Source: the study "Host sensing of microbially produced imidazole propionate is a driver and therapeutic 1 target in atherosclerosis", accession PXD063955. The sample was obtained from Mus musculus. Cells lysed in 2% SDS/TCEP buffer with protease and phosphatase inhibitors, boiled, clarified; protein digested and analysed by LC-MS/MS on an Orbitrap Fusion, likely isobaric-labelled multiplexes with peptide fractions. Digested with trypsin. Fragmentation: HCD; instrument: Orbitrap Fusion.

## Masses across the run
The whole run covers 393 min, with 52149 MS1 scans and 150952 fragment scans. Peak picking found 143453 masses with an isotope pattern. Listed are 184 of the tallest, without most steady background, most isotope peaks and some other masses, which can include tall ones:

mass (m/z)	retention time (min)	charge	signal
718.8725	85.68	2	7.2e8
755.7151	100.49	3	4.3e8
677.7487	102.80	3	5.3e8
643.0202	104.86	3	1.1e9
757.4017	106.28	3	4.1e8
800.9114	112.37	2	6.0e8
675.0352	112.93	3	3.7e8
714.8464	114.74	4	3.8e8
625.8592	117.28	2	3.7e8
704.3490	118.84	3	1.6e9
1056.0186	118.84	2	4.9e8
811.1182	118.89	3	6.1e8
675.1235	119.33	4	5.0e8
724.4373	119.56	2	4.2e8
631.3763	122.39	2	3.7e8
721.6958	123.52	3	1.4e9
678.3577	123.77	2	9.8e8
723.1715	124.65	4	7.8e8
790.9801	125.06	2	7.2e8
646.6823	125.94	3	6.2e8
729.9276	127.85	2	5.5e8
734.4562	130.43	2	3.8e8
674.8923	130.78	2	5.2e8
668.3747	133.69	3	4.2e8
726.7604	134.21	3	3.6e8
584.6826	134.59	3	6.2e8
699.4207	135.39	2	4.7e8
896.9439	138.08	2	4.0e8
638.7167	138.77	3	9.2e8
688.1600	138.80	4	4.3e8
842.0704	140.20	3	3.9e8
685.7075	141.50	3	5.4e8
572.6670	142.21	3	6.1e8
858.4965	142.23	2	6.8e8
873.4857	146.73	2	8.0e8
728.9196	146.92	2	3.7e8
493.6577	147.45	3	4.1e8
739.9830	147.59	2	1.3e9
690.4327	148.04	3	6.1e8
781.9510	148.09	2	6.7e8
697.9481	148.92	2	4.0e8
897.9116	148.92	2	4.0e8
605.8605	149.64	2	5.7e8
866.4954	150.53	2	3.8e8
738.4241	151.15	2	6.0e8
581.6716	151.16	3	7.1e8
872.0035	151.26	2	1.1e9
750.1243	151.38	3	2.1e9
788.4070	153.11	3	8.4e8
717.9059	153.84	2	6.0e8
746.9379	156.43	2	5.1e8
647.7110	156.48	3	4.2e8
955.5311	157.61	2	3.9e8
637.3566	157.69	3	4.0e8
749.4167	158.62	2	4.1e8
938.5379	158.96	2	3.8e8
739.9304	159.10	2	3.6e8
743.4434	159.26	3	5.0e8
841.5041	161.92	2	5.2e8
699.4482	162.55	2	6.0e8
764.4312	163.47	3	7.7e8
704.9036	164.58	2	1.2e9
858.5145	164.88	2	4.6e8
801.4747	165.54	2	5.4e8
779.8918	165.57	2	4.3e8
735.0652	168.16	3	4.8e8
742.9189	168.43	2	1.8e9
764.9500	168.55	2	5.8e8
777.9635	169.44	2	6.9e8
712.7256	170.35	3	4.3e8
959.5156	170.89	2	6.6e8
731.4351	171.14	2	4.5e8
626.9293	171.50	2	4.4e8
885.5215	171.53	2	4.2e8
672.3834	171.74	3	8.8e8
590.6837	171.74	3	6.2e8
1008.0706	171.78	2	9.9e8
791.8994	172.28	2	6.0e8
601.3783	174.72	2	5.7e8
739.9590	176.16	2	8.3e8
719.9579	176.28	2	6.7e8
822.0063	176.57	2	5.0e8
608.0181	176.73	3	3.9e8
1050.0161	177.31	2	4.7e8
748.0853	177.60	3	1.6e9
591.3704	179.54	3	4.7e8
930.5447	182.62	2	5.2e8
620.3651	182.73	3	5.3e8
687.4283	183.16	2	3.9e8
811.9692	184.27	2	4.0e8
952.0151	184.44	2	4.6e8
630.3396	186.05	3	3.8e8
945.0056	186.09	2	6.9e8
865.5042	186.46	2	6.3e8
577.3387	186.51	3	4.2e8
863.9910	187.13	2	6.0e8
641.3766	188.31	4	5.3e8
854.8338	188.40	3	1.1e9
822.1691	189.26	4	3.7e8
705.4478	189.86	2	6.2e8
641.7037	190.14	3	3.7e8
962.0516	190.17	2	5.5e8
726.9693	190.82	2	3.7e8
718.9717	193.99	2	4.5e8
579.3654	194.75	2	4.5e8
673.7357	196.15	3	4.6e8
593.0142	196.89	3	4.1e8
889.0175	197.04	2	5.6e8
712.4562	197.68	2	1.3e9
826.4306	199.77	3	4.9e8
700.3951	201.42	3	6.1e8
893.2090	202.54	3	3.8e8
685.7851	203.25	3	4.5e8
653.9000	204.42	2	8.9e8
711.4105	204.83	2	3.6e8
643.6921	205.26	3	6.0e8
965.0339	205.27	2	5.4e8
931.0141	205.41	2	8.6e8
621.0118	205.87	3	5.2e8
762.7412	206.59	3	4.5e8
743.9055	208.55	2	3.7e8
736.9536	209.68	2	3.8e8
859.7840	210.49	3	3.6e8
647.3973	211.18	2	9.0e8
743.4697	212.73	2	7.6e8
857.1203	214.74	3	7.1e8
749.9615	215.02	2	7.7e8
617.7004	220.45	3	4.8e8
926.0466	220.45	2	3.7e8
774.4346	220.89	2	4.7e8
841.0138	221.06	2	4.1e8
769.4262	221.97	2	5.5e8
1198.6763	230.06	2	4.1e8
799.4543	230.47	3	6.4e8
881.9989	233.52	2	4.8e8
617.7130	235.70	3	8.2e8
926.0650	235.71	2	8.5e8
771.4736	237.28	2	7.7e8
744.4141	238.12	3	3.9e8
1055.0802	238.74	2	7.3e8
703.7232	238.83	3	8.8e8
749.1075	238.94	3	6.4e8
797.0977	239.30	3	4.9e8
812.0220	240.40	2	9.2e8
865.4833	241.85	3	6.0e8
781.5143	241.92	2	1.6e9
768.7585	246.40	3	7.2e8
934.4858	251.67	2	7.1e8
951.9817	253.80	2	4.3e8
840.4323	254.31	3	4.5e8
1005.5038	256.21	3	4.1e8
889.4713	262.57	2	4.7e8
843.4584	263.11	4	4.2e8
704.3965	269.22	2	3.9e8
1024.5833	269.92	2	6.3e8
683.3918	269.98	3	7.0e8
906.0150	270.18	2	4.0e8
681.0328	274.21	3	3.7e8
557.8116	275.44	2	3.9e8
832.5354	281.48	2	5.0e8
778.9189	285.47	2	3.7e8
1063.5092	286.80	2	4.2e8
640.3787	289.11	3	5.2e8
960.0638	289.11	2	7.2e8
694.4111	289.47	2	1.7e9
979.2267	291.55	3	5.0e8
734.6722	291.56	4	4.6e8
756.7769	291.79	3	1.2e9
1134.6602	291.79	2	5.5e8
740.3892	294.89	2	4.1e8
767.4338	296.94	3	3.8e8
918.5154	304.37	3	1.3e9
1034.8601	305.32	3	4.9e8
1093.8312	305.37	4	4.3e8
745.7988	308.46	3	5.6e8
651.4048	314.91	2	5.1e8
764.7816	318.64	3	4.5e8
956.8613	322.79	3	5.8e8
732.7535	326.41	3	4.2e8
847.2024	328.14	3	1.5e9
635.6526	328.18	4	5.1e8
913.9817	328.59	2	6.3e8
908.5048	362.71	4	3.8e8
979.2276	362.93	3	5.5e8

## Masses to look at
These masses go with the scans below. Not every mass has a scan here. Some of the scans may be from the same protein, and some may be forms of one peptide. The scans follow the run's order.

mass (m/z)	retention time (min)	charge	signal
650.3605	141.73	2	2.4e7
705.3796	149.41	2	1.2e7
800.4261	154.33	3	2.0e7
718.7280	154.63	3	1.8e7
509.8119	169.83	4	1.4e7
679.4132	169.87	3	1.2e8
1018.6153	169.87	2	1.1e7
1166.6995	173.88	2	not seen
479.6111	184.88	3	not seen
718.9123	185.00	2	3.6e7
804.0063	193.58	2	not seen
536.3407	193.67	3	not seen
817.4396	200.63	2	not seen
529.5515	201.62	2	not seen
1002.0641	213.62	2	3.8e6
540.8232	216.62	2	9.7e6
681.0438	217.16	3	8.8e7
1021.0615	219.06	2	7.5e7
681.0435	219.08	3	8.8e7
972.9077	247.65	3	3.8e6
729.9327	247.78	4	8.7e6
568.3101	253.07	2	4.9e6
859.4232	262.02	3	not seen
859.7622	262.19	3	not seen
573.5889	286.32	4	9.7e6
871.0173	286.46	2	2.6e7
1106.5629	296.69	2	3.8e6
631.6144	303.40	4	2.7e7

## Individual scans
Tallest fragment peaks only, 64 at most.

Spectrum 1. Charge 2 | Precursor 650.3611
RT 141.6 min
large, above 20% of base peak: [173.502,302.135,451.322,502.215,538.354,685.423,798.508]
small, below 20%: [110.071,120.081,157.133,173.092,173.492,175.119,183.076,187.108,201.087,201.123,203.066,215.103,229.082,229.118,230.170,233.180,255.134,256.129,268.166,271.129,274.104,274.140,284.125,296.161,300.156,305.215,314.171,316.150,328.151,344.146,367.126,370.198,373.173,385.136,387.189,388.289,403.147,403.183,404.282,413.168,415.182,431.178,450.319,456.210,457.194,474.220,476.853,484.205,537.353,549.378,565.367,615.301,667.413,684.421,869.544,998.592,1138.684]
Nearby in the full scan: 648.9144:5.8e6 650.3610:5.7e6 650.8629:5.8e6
Peptide matches:
- SDVEAIFSK[+304.2071]	99%
From: Heterogeneous nuclear ribonucleoproteins C1/C2 (Hnrnpc, Q9Z204)
Labelled peaks:
* 685.423 = y3
* 538.354 = y2
* 451.322 = y1
* 798.508 = y4
* 502.215 = b5
* 302.135 = b3
* 300.156 = internal VEA
* 431.178 = b4
* 229.118 = internal VE
* 869.544 = y5
* 203.066 = b2
* 484.205 = b5-H2O
* 201.087 = internal EA
* 474.220 = a5
* 305.215 = whole tag
* 415.182 = internal DVEA
* 413.168 = b4-H2O
* 120.081 = immonium F
* 274.140 = a3
* 201.123 = internal VE-CO
* 403.183 = a4
* 667.413 = y3-H2O
* 344.146 = internal DVE
* 183.076 = internal EA-H2O
* 187.108 = internal DV-CO
* 998.592 = y6
* 284.125 = b3-H2O
* 615.301 = b6
* 314.171 = internal EAI
* 173.092 = internal EA-CO
* 296.161 = internal EAI-H2O
* 215.103 = internal DV

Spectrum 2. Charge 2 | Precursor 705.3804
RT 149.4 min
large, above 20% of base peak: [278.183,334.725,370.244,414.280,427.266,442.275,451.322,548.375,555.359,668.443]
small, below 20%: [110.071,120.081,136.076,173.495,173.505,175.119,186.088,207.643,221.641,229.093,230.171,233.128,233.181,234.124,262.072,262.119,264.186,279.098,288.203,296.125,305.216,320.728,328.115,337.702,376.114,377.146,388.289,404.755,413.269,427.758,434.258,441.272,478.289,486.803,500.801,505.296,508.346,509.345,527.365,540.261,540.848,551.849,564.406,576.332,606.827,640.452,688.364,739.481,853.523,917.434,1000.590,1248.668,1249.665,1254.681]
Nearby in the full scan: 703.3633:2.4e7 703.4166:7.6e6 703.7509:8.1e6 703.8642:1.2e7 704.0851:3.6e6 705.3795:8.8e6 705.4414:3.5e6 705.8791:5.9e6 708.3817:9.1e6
Peptide matches:
- [+304.2071]-HILANFNNY	99%
From: Translationally-controlled tumor protein (Tpt1, P63028)
Labelled peaks:
* 442.275 = b1
* 555.359 = b2
* 427.266 = b5²⁺
* 370.244 = b4²⁺
* 668.443 = b3
* 414.280 = a1
* 853.523 = b5
* 739.481 = b4
* 120.081 = immonium F
* 136.076 = immonium Y
* 500.801 = b6²⁺
* 305.216 = whole tag
* 527.365 = a2
* 110.071 = immonium H
* 262.119 = internal NF
* 234.124 = internal NF-CO
* 640.452 = a3
* 186.088 = internal AN
* 1000.590 = b6
* 279.098 = y2-NH3
* 296.125 = y2
* 229.093 = internal NN

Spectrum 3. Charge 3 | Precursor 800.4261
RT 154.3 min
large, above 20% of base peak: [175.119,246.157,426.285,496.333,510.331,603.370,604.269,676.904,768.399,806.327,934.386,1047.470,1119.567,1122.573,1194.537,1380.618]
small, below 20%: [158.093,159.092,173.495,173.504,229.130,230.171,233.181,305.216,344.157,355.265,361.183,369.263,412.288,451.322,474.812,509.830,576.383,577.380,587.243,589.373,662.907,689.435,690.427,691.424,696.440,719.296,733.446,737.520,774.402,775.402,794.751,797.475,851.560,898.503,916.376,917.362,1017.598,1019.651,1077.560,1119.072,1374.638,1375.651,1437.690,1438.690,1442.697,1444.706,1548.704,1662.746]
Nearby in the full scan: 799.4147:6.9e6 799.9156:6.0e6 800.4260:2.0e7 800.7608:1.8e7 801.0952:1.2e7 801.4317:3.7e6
Peptide matches:
- [+304.2071]-K[+304.2071]NPAWFLQSDNEDAR	99%
From: Prolactin-2C2 (Prl2c2, P04095) (or a close relative)
Labelled peaks:
* 246.157 = y2
* 510.331 = b4²⁺
* 604.269 = y5
* 426.285 = b2²⁺
* 603.370 = b5²⁺
* 1194.537 = y10
* 1380.618 = y11
* 676.904 = b6²⁺
* 806.327 = y7
* 1047.470 = y9
* 175.119 = y1
* 934.386 = y8
* 1548.704 = y13
* 369.263 = b1²⁺
* 733.446 = b7²⁺
* 851.560 = b2
* 361.183 = y3
* 1662.746 = y14
* 917.362 = y8-NH3
* 305.216 = whole tag
* 474.812 = b3²⁺
* 158.093 = y1-NH3
* 719.296 = y6
* 797.475 = b8²⁺
* 898.503 = b10²⁺
* 159.092 = immonium W
* 737.520 = b1
* 1077.560 = b13²⁺
* 587.243 = y5-NH3
* 794.751 = parent-NH3³⁺
* 1019.651 = b4
* 229.130 = y2-NH3
* 344.157 = y3-NH3
* 916.376 = y8-H2O

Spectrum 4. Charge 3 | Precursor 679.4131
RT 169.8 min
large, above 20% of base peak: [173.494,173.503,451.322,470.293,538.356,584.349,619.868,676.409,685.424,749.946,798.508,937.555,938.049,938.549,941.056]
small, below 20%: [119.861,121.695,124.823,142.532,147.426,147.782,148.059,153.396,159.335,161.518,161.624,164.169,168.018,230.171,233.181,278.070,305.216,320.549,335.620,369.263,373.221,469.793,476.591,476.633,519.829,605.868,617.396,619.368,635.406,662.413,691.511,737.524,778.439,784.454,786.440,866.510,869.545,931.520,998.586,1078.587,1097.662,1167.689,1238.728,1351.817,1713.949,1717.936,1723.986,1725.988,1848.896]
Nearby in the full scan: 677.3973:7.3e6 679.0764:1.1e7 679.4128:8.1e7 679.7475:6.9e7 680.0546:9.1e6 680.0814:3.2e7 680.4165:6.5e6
Against scan 1, this peptide measures about 736.51 Da heavier. The peaks in common include that scan's y1, y2, y3, y4, y5 and y6. Moved by the same mass: that scan's b4 to 1167.689 (b5 here), b5 to 1238.728 (b6 here), b6 to 1351.817 (b7 here).
Peptide matches:
- [+304.2071]-K[+304.2071]SDVEAIFSK[+304.2071]	99%
From: Heterogeneous nuclear ribonucleoproteins C1/C2 (Hnrnpc, Q9Z204)
Labelled peaks:
* 619.868 = b6²⁺
* 584.349 = b5²⁺
* 685.424 = y3
* 470.293 = b3²⁺
* 538.356 = y2
* 676.409 = b7²⁺
* 451.322 = y1
* 798.508 = y4
* 749.946 = b8²⁺
* 869.545 = y5
* 1097.662 = y7
* 305.216 = whole tag
* 1238.728 = b6
* 998.586 = y6
* 1167.689 = b5
* 1351.817 = b7
* 519.829 = b4²⁺
* 784.454 = b9-H2O²⁺
* 369.263 = b1²⁺
* 737.524 = b1

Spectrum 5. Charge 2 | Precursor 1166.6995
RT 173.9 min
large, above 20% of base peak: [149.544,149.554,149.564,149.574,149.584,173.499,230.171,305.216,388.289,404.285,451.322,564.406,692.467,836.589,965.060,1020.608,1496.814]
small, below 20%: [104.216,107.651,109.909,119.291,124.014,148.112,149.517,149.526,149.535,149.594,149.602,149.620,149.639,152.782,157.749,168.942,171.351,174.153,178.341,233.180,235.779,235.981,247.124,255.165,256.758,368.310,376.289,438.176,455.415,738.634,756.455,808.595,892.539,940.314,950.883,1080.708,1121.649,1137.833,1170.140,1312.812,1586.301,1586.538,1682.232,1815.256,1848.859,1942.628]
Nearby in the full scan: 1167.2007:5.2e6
Peptide matches:
- [+304.2071]-VK[+304.2071]PFMTGAAEQIK[+304.2071]	99%
From: Translationally-controlled tumor protein (Tpt1, P63028)
Labelled peaks:
* 836.589 = b2
* 451.322 = y1
* 1496.814 = y11
* 404.285 = b1
* 305.216 = whole tag
* 692.467 = y3
* 564.406 = y2
* 1020.608 = y7
* 965.060 = y12²⁺
* 376.289 = a1
* 892.539 = y5
* 1080.708 = b4
* 808.595 = a2
* 1121.649 = y8
* 1312.812 = b6
* 756.455 = b9²⁺

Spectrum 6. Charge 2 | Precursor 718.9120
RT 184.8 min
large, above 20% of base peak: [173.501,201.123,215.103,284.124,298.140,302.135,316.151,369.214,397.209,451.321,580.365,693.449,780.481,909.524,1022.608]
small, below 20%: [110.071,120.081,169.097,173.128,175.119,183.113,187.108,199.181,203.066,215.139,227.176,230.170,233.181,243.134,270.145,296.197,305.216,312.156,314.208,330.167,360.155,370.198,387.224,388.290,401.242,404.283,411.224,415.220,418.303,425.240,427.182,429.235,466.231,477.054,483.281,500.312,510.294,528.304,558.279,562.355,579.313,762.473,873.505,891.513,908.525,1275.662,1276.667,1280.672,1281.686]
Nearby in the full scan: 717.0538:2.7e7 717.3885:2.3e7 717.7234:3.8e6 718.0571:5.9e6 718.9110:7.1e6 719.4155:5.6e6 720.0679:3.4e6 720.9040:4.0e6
Peptide matches:
- VDSLLESLEK[+304.2071]	99%
From: Heterogeneous nuclear ribonucleoproteins C1/C2 (Hnrnpc, Q9Z204)
Labelled peaks:
* 451.321 = y1
* 580.365 = y2
* 780.481 = y4
* 909.524 = y5
* 302.135 = b3
* 284.124 = b3-H2O
* 693.449 = y3
* 215.103 = b2
* 298.140 = internal DSL-H2O
* 1022.608 = y6
* 316.151 = internal DSL
* 397.209 = b4-H2O
* 201.123 = internal SL
* 243.134 = internal LE
* 387.224 = a4
* 891.513 = y5-H2O
* 305.216 = whole tag
* 429.235 = internal DSLL
* 173.128 = internal SL-CO
* 312.156 = internal LES-H2O
* 415.220 = b4
* 227.176 = internal LL
* 562.355 = y2-H2O
* 203.066 = internal DS
* 330.167 = internal LES
* 314.208 = internal SLL
* 199.181 = internal LL-CO
* 762.473 = y4-H2O
* 296.197 = internal SLL-H2O
* 183.113 = internal SL-H2O
* 215.139 = internal LE-CO
* 510.294 = b5-H2O
* 187.108 = a2
* 500.312 = a5
* 528.304 = b5

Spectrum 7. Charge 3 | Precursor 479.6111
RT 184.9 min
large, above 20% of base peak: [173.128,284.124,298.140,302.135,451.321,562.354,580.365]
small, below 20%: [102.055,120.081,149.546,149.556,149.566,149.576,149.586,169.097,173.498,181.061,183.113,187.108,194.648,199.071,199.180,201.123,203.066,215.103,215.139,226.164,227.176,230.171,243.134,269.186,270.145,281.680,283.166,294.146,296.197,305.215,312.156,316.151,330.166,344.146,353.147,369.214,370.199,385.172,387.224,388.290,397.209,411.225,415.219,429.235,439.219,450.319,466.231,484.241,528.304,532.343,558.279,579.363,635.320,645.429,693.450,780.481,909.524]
Same neutral mass as scan 6, at another charge and at about the same time. Shared peaks include that scan's b3, b4, b5, y1, y2, y3, y4 and y5.
Peptide matches:
- VDSLLESLEK[+304.2071]	99%
From: Heterogeneous nuclear ribonucleoproteins C1/C2 (Hnrnpc, Q9Z204)
Labelled peaks:
* 451.321 = y1
* 580.365 = y2
* 173.128 = internal SL-CO
* 284.124 = b3-H2O
* 298.140 = internal DSL-H2O
* 562.354 = y2-H2O
* 302.135 = b3
* 305.215 = whole tag
* 215.103 = b2
* 201.123 = internal SL
* 102.055 = immonium E
* 243.134 = internal LE
* 316.151 = internal DSL
* 397.209 = b4-H2O
* 312.156 = internal LES-H2O
* 215.139 = internal LE-CO
* 187.108 = a2
* 281.680 = y2-H2O²⁺
* 429.235 = internal DSLL
* 693.450 = y3
* 780.481 = y4
* 203.066 = internal DS
* 227.176 = internal LL
* 387.224 = a4
* 415.219 = b4
* 330.166 = internal LES
* 226.164 = y1²⁺
* 199.180 = internal LL-CO
* 183.113 = internal SL-H2O
* 528.304 = b5
* 909.524 = y5

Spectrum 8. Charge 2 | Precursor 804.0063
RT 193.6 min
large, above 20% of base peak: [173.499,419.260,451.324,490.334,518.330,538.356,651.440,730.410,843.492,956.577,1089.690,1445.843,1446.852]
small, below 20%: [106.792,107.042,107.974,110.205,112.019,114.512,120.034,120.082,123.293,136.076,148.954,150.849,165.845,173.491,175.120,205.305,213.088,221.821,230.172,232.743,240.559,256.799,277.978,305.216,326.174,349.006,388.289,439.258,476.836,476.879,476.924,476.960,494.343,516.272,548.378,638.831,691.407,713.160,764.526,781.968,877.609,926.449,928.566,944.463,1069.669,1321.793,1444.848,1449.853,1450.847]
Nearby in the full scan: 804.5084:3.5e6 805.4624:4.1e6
Peptide matches:
- [+304.2071]-NVPDIIISK[+304.2071]	99%
From: Prolactin-2C2 (Prl2c2, P04095) (or a close relative)
Labelled peaks:
* 419.260 = b1
* 1089.690 = y7
* 518.330 = b2
* 451.324 = y1
* 490.334 = a2
* 730.410 = b4
* 651.440 = y3
* 956.577 = b6
* 538.356 = y2
* 843.492 = b5
* 305.216 = whole tag
* 764.526 = y4
* 877.609 = y5
* 439.258 = internal PDII
* 1069.669 = b7
* 213.088 = internal PD
* 326.174 = internal PDI

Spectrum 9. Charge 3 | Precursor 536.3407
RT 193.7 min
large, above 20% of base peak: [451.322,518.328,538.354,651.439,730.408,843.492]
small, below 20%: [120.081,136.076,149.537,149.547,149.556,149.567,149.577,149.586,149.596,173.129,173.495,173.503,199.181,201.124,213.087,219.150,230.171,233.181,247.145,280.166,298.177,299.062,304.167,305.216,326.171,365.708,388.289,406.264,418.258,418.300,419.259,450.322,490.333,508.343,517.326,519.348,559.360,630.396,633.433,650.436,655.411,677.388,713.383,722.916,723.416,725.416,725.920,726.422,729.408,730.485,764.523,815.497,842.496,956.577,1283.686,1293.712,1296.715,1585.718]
Same neutral mass as scan 8, at another charge and at about the same time. Recurring here: that scan's b2, b4, b5, b6, y1, y2, y3 and y4.
Peptide matches:
- [+304.2071]-NVPDIIISK[+304.2071]	99%
From: Prolactin-2C2 (Prl2c2, P04095) (or a close relative)
Labelled peaks:
* 730.408 = b4
* 538.354 = y2
* 843.492 = b5
* 518.328 = b2
* 451.322 = y1
* 651.439 = y3
* 419.259 = b1
* 213.087 = internal PD
* 956.577 = b6
* 490.333 = a2
* 815.497 = a5
* 764.523 = y4
* 305.216 = whole tag
* 201.124 = internal IS
* 633.433 = y3-H2O
* 326.171 = internal PDI
* 713.383 = b4-NH3
* 173.129 = internal IS-CO

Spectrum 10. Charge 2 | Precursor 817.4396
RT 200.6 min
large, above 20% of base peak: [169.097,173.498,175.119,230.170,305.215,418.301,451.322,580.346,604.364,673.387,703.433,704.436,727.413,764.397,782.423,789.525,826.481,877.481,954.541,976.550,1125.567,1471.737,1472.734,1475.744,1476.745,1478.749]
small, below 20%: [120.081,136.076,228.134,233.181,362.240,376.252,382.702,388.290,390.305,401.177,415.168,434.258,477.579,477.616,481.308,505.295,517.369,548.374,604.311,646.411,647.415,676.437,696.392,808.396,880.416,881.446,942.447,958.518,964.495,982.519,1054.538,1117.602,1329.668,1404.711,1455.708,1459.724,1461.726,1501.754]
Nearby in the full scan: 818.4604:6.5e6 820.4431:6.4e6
Peptide matches:
- [+304.2071]-GFAFVQYVNER	99%
From: Heterogeneous nuclear ribonucleoproteins C1/C2 (Hnrnpc, Q9Z204)
Labelled peaks:
* 727.413 = b4
* 175.119 = y1
* 826.481 = b5
* 954.541 = b6
* 305.215 = whole tag
* 580.346 = b3
* 1125.567 = y9
* 136.076 = immonium Y
* 120.081 = immonium F
* 1054.538 = y8
* 808.396 = y6
* 362.240 = b1
* 1117.602 = b7
* 401.177 = y3-NH3
* 481.308 = a2

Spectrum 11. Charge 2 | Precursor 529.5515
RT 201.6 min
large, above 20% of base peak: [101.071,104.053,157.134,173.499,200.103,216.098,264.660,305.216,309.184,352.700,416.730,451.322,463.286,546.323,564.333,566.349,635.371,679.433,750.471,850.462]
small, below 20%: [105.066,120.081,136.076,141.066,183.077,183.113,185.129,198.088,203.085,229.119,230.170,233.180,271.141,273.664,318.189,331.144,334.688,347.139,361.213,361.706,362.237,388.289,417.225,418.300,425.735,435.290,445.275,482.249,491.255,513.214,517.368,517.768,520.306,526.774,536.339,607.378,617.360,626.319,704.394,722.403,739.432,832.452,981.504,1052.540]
Peptide matches: no peptide assigned

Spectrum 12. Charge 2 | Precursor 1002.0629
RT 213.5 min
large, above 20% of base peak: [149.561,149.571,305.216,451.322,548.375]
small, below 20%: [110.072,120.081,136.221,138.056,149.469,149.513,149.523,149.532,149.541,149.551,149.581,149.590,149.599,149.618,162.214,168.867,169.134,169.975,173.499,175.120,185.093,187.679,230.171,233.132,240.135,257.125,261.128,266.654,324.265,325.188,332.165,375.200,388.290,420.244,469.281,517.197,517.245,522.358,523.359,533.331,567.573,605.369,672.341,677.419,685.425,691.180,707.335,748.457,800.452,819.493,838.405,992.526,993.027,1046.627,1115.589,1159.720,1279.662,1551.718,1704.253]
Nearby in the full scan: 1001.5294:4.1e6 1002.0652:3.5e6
Peptide matches:
- M[+15.9949]IAGQVLDINLAAEPK[+304.2071]	99%
From: Heterogeneous nuclear ribonucleoproteins C1/C2 (Hnrnpc, Q9Z204)
Labelled peaks:
* 548.375 = y2
* 451.322 = y1
* 305.216 = whole tag
* 261.128 = b2
* 819.493 = y5
* 332.165 = b3
* 233.132 = a2
* 748.457 = y4
* 517.245 = b5
* 677.419 = y3
* 1046.627 = y7
* 325.188 = b4-CH4SO
* 257.125 = internal AGQ

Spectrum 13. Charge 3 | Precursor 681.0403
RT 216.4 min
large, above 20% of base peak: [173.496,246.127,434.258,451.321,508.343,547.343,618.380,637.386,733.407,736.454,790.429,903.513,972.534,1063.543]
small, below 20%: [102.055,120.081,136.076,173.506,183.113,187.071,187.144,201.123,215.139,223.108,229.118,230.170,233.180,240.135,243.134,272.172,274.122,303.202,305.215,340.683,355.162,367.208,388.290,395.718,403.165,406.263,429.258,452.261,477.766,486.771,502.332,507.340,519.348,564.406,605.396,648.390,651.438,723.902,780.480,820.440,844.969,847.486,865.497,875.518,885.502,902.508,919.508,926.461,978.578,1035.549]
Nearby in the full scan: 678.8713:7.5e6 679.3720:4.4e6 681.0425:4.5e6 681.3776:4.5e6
Peptide matches:
- [+304.2071]-EIADGLC[+57.0215]LEVEGK[+304.2071]	99%
From: Translationally-controlled tumor protein (Tpt1, P63028)
Labelled peaks:
* 790.429 = b5
* 508.343 = y2
* 903.513 = b6
* 637.386 = y3
* 451.321 = y1
* 733.407 = b4
* 1063.543 = b7
* 736.454 = y4
* 618.380 = b3
* 547.343 = b2
* 246.127 = internal LC[+57.0215]-CO
* 434.258 = b1
* 243.134 = internal LE
* 875.518 = a6
* 403.165 = internal C[+57.0215]LE
* 274.122 = internal LC[+57.0215]
* 305.215 = whole tag
* 865.497 = y5
* 201.123 = internal EV-CO
* 519.348 = a2
* 1035.549 = a7
* 215.139 = internal LE-CO
* 885.502 = b6-H2O
* 102.055 = immonium E
* 406.263 = a1
* 978.578 = y6
* 847.486 = y5-H2O
* 229.118 = internal EV
* 187.071 = internal AD

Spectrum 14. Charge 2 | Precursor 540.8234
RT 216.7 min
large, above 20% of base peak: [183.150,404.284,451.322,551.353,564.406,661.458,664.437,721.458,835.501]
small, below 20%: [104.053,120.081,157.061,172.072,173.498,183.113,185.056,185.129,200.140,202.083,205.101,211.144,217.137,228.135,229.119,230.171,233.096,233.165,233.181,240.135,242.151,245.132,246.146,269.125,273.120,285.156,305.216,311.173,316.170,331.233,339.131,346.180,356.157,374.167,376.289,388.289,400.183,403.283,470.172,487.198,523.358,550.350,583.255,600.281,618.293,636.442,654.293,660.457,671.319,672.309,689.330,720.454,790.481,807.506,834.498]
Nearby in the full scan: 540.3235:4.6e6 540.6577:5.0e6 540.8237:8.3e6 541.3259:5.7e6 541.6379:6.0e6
Peptide matches:
- [+304.2071]-VFIGNLN	90%
From: Heterogeneous nuclear ribonucleoproteins C1/C2 (Hnrnpc, Q9Z204) (or a close relative)
Labelled peaks:
* 551.353 = b2
* 835.501 = b5
* 404.284 = b1
* 721.458 = b4
* 664.437 = b3
* 807.506 = a5
* 376.289 = a1
* 305.216 = whole tag
* 172.072 = internal GN
* 523.358 = a2
* 636.442 = a3
* 246.146 = y2
* 120.081 = immonium F
* 285.156 = internal IGN
* 229.119 = y2-NH3
* 228.135 = y2-H2O
* 400.183 = y4-NH3

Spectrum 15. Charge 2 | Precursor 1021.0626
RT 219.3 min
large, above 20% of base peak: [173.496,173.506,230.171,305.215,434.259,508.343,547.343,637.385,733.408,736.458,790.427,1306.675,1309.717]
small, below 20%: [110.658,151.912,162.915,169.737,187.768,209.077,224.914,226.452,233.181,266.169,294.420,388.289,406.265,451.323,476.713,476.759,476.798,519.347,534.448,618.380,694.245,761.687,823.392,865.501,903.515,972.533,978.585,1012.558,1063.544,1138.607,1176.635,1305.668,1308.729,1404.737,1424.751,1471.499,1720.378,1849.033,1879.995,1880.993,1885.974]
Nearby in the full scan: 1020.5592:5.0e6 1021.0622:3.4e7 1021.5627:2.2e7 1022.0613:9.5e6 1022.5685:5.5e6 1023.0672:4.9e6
Same neutral mass as scan 13, at another charge, but 3 min later. Shared peaks include that scan's b6, b7, y1, y2, y3, y4, y5 and y6.
Peptide matches:
- [+304.2071]-EIADGLC[+57.0215]LEVEGK[+304.2071]	99%
From: Translationally-controlled tumor protein (Tpt1, P63028)
Labelled peaks:
* 434.259 = b1
* 733.408 = b4
* 508.343 = y2
* 547.343 = b2
* 637.385 = y3
* 305.215 = whole tag
* 1306.675 = b9+i
* 736.458 = y4
* 790.427 = b5
* 451.323 = y1
* 1063.544 = b7
* 903.515 = b6
* 978.585 = y6
* 1305.668 = b9
* 1012.558 = parent-NH3²⁺
* 865.501 = y5
* 618.380 = b3
* 1138.607 = y7
* 519.347 = a2
* 1176.635 = b8
* 406.265 = a1
* 1308.729 = y9
* 1404.737 = b10

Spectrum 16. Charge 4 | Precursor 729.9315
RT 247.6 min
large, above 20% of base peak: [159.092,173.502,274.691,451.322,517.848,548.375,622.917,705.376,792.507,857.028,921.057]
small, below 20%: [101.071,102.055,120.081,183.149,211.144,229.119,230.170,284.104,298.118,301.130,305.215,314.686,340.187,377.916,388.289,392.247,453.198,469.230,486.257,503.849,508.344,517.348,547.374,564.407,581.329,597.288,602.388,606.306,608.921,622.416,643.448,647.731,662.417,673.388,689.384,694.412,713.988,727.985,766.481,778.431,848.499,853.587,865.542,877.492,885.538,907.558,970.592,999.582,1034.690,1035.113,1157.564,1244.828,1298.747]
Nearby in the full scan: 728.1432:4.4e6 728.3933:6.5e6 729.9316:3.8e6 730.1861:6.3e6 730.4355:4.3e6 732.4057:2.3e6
Peptide matches:
- [+304.2071]-SPLK[+304.2071]PLPLEEQVEWNPK[+304.2071]	99%
From: Lysophosphatidic acid phosphatase type 6 (Acp6, Q8BP40)
Labelled peaks:
* 548.375 = y2
* 622.917 = b6²⁺
* 517.848 = b4²⁺
* 159.092 = immonium W
* 451.322 = y1
* 792.507 = b9²⁺
* 274.691 = y2²⁺
* 857.028 = b10²⁺
* 921.057 = b11²⁺
* 727.985 = b8²⁺
* 392.247 = b1
* 340.187 = internal PLE
* 662.417 = y3
* 183.149 = internal PL-CO
* 597.288 = internal PLEEQ
* 305.215 = whole tag
* 1034.690 = b4
* 1035.113 = b13²⁺
* 970.592 = b12²⁺
* 211.144 = internal PL
* 469.230 = internal PLEE
* 1244.828 = b6
* 602.388 = b3
* 643.448 = internal PLK[+304.2071]
* 853.587 = internal PLK[+304.2071]PL
* 848.499 = y4
* 101.071 = immonium Q
* 102.055 = immonium E
* 301.130 = internal WN
* 229.119 = internal VE
Another precursor seems to contribute: [+304.2071]-DGEVPPEEFSSFIK[+304.2071], 3+, precursor 730.39. Ions: y2 564.407, b3 606.306, b4 705.376, y5 885.538, b8 1157.564

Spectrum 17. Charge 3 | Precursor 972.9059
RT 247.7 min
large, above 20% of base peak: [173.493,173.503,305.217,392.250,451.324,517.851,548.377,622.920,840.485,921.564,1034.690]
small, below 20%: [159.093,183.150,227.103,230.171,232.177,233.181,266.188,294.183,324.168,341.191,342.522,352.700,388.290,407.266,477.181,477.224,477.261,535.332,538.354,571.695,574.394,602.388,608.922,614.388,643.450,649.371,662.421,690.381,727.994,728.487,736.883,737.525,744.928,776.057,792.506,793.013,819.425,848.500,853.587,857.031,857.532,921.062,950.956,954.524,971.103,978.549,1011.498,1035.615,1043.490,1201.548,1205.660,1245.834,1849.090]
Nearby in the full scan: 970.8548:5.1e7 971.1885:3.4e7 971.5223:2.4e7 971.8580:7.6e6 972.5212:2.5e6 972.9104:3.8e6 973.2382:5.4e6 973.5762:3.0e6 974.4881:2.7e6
The same neutral mass as scan 16, in a different charge state and at about the same time. The peaks in common include that scan's b8²⁺, b9²⁺, b10²⁺, b11²⁺, y1, y2, y3 and y4.
Peptide matches:
- [+304.2071]-SPLK[+304.2071]PLPLEEQVEWNPK[+304.2071]	99%
From: Lysophosphatidic acid phosphatase type 6 (Acp6, Q8BP40)
Labelled peaks:
* 548.377 = y2
* 451.324 = y1
* 622.920 = b6²⁺
* 517.851 = b4²⁺
* 392.250 = b1
* 1034.690 = b4
* 305.217 = whole tag
* 921.564 = b11²⁺+i
* 793.013 = b9²⁺+i
* 662.421 = y3
* 848.500 = y4
* 921.062 = b11²⁺
* 792.506 = b9²⁺
* 159.093 = immonium W
* 853.587 = internal PLK[+304.2071]PL
* 602.388 = b3
* 643.450 = internal PLK[+304.2071]
* 857.031 = b10²⁺
* 574.394 = a3
* 727.994 = b8²⁺

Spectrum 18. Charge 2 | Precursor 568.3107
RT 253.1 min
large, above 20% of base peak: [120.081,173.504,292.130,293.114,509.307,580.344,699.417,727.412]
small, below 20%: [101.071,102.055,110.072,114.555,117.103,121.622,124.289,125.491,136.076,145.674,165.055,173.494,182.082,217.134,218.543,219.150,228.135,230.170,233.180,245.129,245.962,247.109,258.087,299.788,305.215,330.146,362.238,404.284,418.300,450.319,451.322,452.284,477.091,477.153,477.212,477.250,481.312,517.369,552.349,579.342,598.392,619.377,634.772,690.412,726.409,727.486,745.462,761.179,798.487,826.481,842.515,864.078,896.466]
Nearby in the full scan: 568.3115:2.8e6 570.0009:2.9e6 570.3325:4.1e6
Relative to scan 10, the neutral mass is about 498.26 Da lighter. Shared peaks include that scan's b1, b3, b4 and b5.
Peptide matches:
- [+304.2071]-GFAFVQY	98%
From: Heterogeneous nuclear ribonucleoproteins C1/C2 (Hnrnpc, Q9Z204)
Labelled peaks:
* 580.344 = b3
* 727.412 = b4
* 120.081 = immonium F
* 292.130 = y2-H2O
* 509.307 = b2
* 699.417 = a4
* 293.114 = y2-NH3
* 182.082 = y1
* 136.076 = immonium Y
* 101.071 = immonium Q
* 826.481 = b5
* 552.349 = a3
* 362.238 = b1
* 228.135 = internal VQ
* 481.312 = a2
* 305.215 = whole tag
* 798.487 = a5

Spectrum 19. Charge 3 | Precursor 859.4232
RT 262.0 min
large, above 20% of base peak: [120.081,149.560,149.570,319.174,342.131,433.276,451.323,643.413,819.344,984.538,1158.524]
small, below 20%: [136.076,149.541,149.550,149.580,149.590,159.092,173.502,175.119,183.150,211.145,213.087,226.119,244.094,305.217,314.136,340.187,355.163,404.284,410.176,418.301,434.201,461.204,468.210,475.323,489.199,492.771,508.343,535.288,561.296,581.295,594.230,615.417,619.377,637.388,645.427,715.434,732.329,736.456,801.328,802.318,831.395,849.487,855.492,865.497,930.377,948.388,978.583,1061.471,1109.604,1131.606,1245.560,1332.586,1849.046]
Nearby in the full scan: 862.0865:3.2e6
Peptide matches:
- [+304.2071]-QPLPDEFLSSPLEPGAC[+57.0215]N[+0.9840]GSR	99%
From: Ubiquitin carboxyl-terminal hydrolase 4 (Usp4, P35123)
Labelled peaks:
* 643.413 = b3
* 819.344 = y8
* 433.276 = b1
* 319.174 = y3
* 1158.524 = y11
* 342.131 = internal PDE
* 984.538 = b6
* 120.081 = immonium F
* 1131.606 = b7
* 615.417 = a3
* 183.150 = internal PL-CO
* 213.087 = internal PD
* 211.145 = internal PL
* 1332.586 = y13
* 489.199 = internal PDEF
* 410.176 = y8²⁺
* 340.187 = internal PLE
* 175.119 = y1
* 948.388 = y9
* 855.492 = b5
* 1245.560 = y12
* 434.201 = y4
* 594.230 = y5
* 305.217 = whole tag
* 1061.471 = y10
* 226.119 = internal PGA
* 930.377 = y9-H2O
* 355.163 = internal EPGA
* 802.318 = y8-NH3
* 801.328 = y8-H2O

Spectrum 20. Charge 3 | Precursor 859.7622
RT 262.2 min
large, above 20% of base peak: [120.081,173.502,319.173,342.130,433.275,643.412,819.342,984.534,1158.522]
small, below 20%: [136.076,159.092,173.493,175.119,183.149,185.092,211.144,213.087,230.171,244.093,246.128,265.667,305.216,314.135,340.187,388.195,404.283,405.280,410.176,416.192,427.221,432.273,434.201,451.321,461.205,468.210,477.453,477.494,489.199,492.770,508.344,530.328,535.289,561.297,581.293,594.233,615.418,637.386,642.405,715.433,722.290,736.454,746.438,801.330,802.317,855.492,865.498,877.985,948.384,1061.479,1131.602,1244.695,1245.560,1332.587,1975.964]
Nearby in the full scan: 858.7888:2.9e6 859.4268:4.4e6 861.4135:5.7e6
Peptide matches:
- [+304.2071]-QPLPDEFLSSPLEPGAC[+57.0215]N[+0.9840]GSR as its M+1 isotope	90%
From: Ubiquitin carboxyl-terminal hydrolase 4 (Usp4, P35123)
Labelled peaks:
* 643.412 = b3
* 819.342 = y8
* 433.275 = b1
* 319.173 = y3
* 984.534 = b6
* 342.130 = internal PDE
* 120.081 = immonium F
* 1158.522 = y11
* 1332.587 = y13
* 1131.602 = b7
* 213.087 = internal PD
* 183.149 = internal PL-CO
* 211.144 = internal PL
* 340.187 = internal PLE
* 489.199 = internal PDEF
* 855.492 = b5
* 175.119 = y1
* 434.201 = y4
* 185.092 = internal SP
* 948.384 = y9
* 722.290 = y7
* 530.328 = b2
* 410.176 = y8²⁺
* 1245.560 = y12
* 594.233 = y5
* 615.418 = a3
* 416.192 = y4-H2O
* 405.280 = a1
* 802.317 = y8-NH3
* 427.221 = internal SPLE
* 801.330 = y8-H2O
* 305.216 = whole tag
* 1061.479 = y10
* 1244.695 = b8

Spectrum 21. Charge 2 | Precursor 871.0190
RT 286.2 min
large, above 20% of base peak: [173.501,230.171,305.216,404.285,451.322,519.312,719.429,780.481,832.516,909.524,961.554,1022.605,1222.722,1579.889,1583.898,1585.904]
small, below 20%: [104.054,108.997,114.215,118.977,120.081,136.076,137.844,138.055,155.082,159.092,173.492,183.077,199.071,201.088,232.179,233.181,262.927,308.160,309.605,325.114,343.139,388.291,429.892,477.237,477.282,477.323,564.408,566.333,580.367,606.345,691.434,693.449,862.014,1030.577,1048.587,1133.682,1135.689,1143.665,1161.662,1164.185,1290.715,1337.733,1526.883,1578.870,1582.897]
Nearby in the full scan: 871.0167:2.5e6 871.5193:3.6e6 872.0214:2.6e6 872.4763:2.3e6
Against scan 7, this peptide measures about 304.21 Da heavier. Shared peaks include scan 7's y1, y2, y3, y4 and y5. Shifted by that mass: scan 7's b2 to 519.312, b3 to 606.345, b4 to 719.429, b5 to 832.516.
Peptide matches:
- [+304.2071]-VDSLLESLEK[+304.2071]	99%
From: Heterogeneous nuclear ribonucleoproteins C1/C2 (Hnrnpc, Q9Z204)
Labelled peaks:
* 451.322 = y1
* 519.312 = b2
* 719.429 = b4
* 961.554 = b6
* 404.285 = b1
* 780.481 = y4
* 832.516 = b5
* 305.216 = whole tag
* 1222.722 = y8
* 909.524 = y5
* 1022.605 = y6
* 1290.715 = b9
* 606.345 = b3
* 1133.682 = a8
* 580.367 = y2
* 693.449 = y3
* 1048.587 = b7
* 1143.665 = b8-H2O
* 1030.577 = b7-H2O
* 1135.689 = y7
* 862.014 = parent-H2O²⁺
* 1161.662 = b8
* 691.434 = a4

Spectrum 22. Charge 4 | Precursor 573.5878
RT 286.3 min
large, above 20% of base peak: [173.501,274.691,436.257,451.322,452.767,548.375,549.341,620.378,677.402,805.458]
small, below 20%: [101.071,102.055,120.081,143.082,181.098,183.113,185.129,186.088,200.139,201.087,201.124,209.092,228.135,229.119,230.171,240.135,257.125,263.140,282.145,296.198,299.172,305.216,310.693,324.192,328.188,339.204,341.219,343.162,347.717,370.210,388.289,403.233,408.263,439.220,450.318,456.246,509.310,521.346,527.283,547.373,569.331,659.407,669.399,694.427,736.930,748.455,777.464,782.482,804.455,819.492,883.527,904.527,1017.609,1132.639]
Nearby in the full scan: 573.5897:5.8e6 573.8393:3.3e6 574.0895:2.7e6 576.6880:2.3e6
Against scan 12, the neutral mass is about 288.21 Da heavier. Shared peaks include that scan's y1, y2, y4 and y5. Shifted by that mass: that scan's b2 to 549.341, b3 to 620.378, b5 to 805.458.
Peptide matches:
- [+304.2071]-MIAGQVLDINLAAEPK[+304.2071]	99%
From: Heterogeneous nuclear ribonucleoproteins C1/C2 (Hnrnpc, Q9Z204)
Labelled peaks:
* 548.375 = y2
* 805.458 = b5
* 620.378 = b3
* 274.691 = y2²⁺
* 549.341 = b2
* 451.322 = y1
* 436.257 = b1
* 677.402 = b4
* 228.135 = internal QV
* 904.527 = b6
* 1132.639 = b8
* 186.088 = internal GQ
* 456.246 = internal QVLD
* 343.162 = internal DIN
* 659.407 = y3-H2O
* 748.455 = y4
* 102.055 = immonium E
* 299.172 = internal NLA
* 777.464 = a5
* 229.119 = internal LD
* 819.492 = y5
* 201.124 = internal LD-CO
* 305.216 = whole tag
* 328.188 = internal VLD
* 201.087 = internal AE
* 257.125 = internal AGQ
* 200.139 = internal QV-CO
* 408.263 = a1
* 101.071 = immonium Q
* 521.346 = a2
* 341.219 = internal QVL
* 1017.609 = b7
* 370.210 = internal IAGQ
* 143.082 = internal AA
* 569.331 = parent-NH3⁴⁺
* 185.129 = internal IA

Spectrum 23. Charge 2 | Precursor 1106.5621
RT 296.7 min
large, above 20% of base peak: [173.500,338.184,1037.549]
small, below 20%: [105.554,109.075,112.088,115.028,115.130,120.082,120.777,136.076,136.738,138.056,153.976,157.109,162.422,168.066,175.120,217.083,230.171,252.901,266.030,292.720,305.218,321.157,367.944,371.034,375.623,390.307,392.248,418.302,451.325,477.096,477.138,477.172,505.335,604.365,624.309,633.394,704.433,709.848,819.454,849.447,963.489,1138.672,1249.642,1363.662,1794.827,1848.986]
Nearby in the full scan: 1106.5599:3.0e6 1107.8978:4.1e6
Peptide matches:
- [+304.2071]-IGENMNPDGMVALLDYR	90%
From: Translationally-controlled tumor protein (Tpt1, P63028)
Labelled peaks:
* 338.184 = y2
* 1037.549 = y9
* 1249.642 = y11
* 963.489 = b6
* 418.302 = b1
* 175.120 = y1
* 390.307 = a1
* 1794.827 = y16
* 604.365 = b3
* 305.218 = whole tag
* 1363.662 = y12
* 849.447 = b5
* 321.157 = y2-NH3
* 136.076 = immonium Y
* 112.088 = immonium R-NH3
* 157.109 = y1-H2O

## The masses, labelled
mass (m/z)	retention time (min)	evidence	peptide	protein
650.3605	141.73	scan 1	SDVEAIFSK[+304.2071]	Hnrnpc
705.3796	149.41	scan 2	[+304.2071]-HILANFNNY	Tpt1
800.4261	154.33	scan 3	[+304.2071]-K[+304.2071]NPAWFLQSDNEDAR	Prl2c2 (or a close relative)
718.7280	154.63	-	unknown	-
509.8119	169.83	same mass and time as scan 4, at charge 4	[+304.2071]-K[+304.2071]SDVEAIFSK[+304.2071]	Hnrnpc
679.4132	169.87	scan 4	[+304.2071]-K[+304.2071]SDVEAIFSK[+304.2071]	Hnrnpc
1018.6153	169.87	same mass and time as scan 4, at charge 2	[+304.2071]-K[+304.2071]SDVEAIFSK[+304.2071]	Hnrnpc
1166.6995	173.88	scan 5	[+304.2071]-VK[+304.2071]PFMTGAAEQIK[+304.2071]	Tpt1
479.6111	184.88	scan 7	VDSLLESLEK[+304.2071]	Hnrnpc
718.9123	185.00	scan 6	VDSLLESLEK[+304.2071]	Hnrnpc
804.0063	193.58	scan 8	[+304.2071]-NVPDIIISK[+304.2071]	Prl2c2 (or a close relative)
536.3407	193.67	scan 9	[+304.2071]-NVPDIIISK[+304.2071]	Prl2c2 (or a close relative)
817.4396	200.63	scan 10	[+304.2071]-GFAFVQYVNER	Hnrnpc
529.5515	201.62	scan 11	unknown	-
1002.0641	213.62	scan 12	M[+15.9949]IAGQVLDINLAAEPK[+304.2071]	Hnrnpc
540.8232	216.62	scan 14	[+304.2071]-VFIGNLN	Hnrnpc (or a close relative)
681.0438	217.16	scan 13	[+304.2071]-EIADGLC[+57.0215]LEVEGK[+304.2071]	Tpt1
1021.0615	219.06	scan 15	[+304.2071]-EIADGLC[+57.0215]LEVEGK[+304.2071]	Tpt1
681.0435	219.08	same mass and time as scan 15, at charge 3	[+304.2071]-EIADGLC[+57.0215]LEVEGK[+304.2071]	Tpt1
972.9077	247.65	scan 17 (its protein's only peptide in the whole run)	[+304.2071]-SPLK[+304.2071]PLPLEEQVEWNPK[+304.2071]	Acp6 (rests on one peptide)
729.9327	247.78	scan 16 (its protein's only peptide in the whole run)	[+304.2071]-SPLK[+304.2071]PLPLEEQVEWNPK[+304.2071]	Acp6 (rests on one peptide)
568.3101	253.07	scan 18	[+304.2071]-GFAFVQY	Hnrnpc
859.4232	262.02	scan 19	[+304.2071]-QPLPDEFLSSPLEPGAC[+57.0215]N[+0.9840]GSR	Usp4
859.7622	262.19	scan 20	[+304.2071]-QPLPDEFLSSPLEPGAC[+57.0215]N[+0.9840]GSR as its M+1 isotope	Usp4
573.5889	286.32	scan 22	[+304.2071]-MIAGQVLDINLAAEPK[+304.2071]	Hnrnpc
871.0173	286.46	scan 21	[+304.2071]-VDSLLESLEK[+304.2071]	Hnrnpc
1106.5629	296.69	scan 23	[+304.2071]-IGENMNPDGMVALLDYR	Tpt1
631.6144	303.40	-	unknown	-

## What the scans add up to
- Scans 1, 4, 6, 7, 10, 12, 14, 18, 21 and 22: 7 peptides of Heterogeneous nuclear ribonucleoproteins C1/C2 (Hnrnpc, Q9Z204). These scans cover residues 18-24, 30-39, 51-61, 74-89 and 208-217 of its 313 residues. 1 of the peptides could also come from a close relative.
- Scans 2, 5, 13, 15 and 23: 4 peptides of Translationally-controlled tumor protein (Tpt1, P63028). These scans cover residues 22-34, 111-132 and 136-152 of its 172 residues.
- Scans 3, 8 and 9: 2 peptides of Prolactin-2C2 (Prl2c2, P04095). These scans cover residues 136-144 and 175-189 of its 224 residues. Each could also come from a close relative.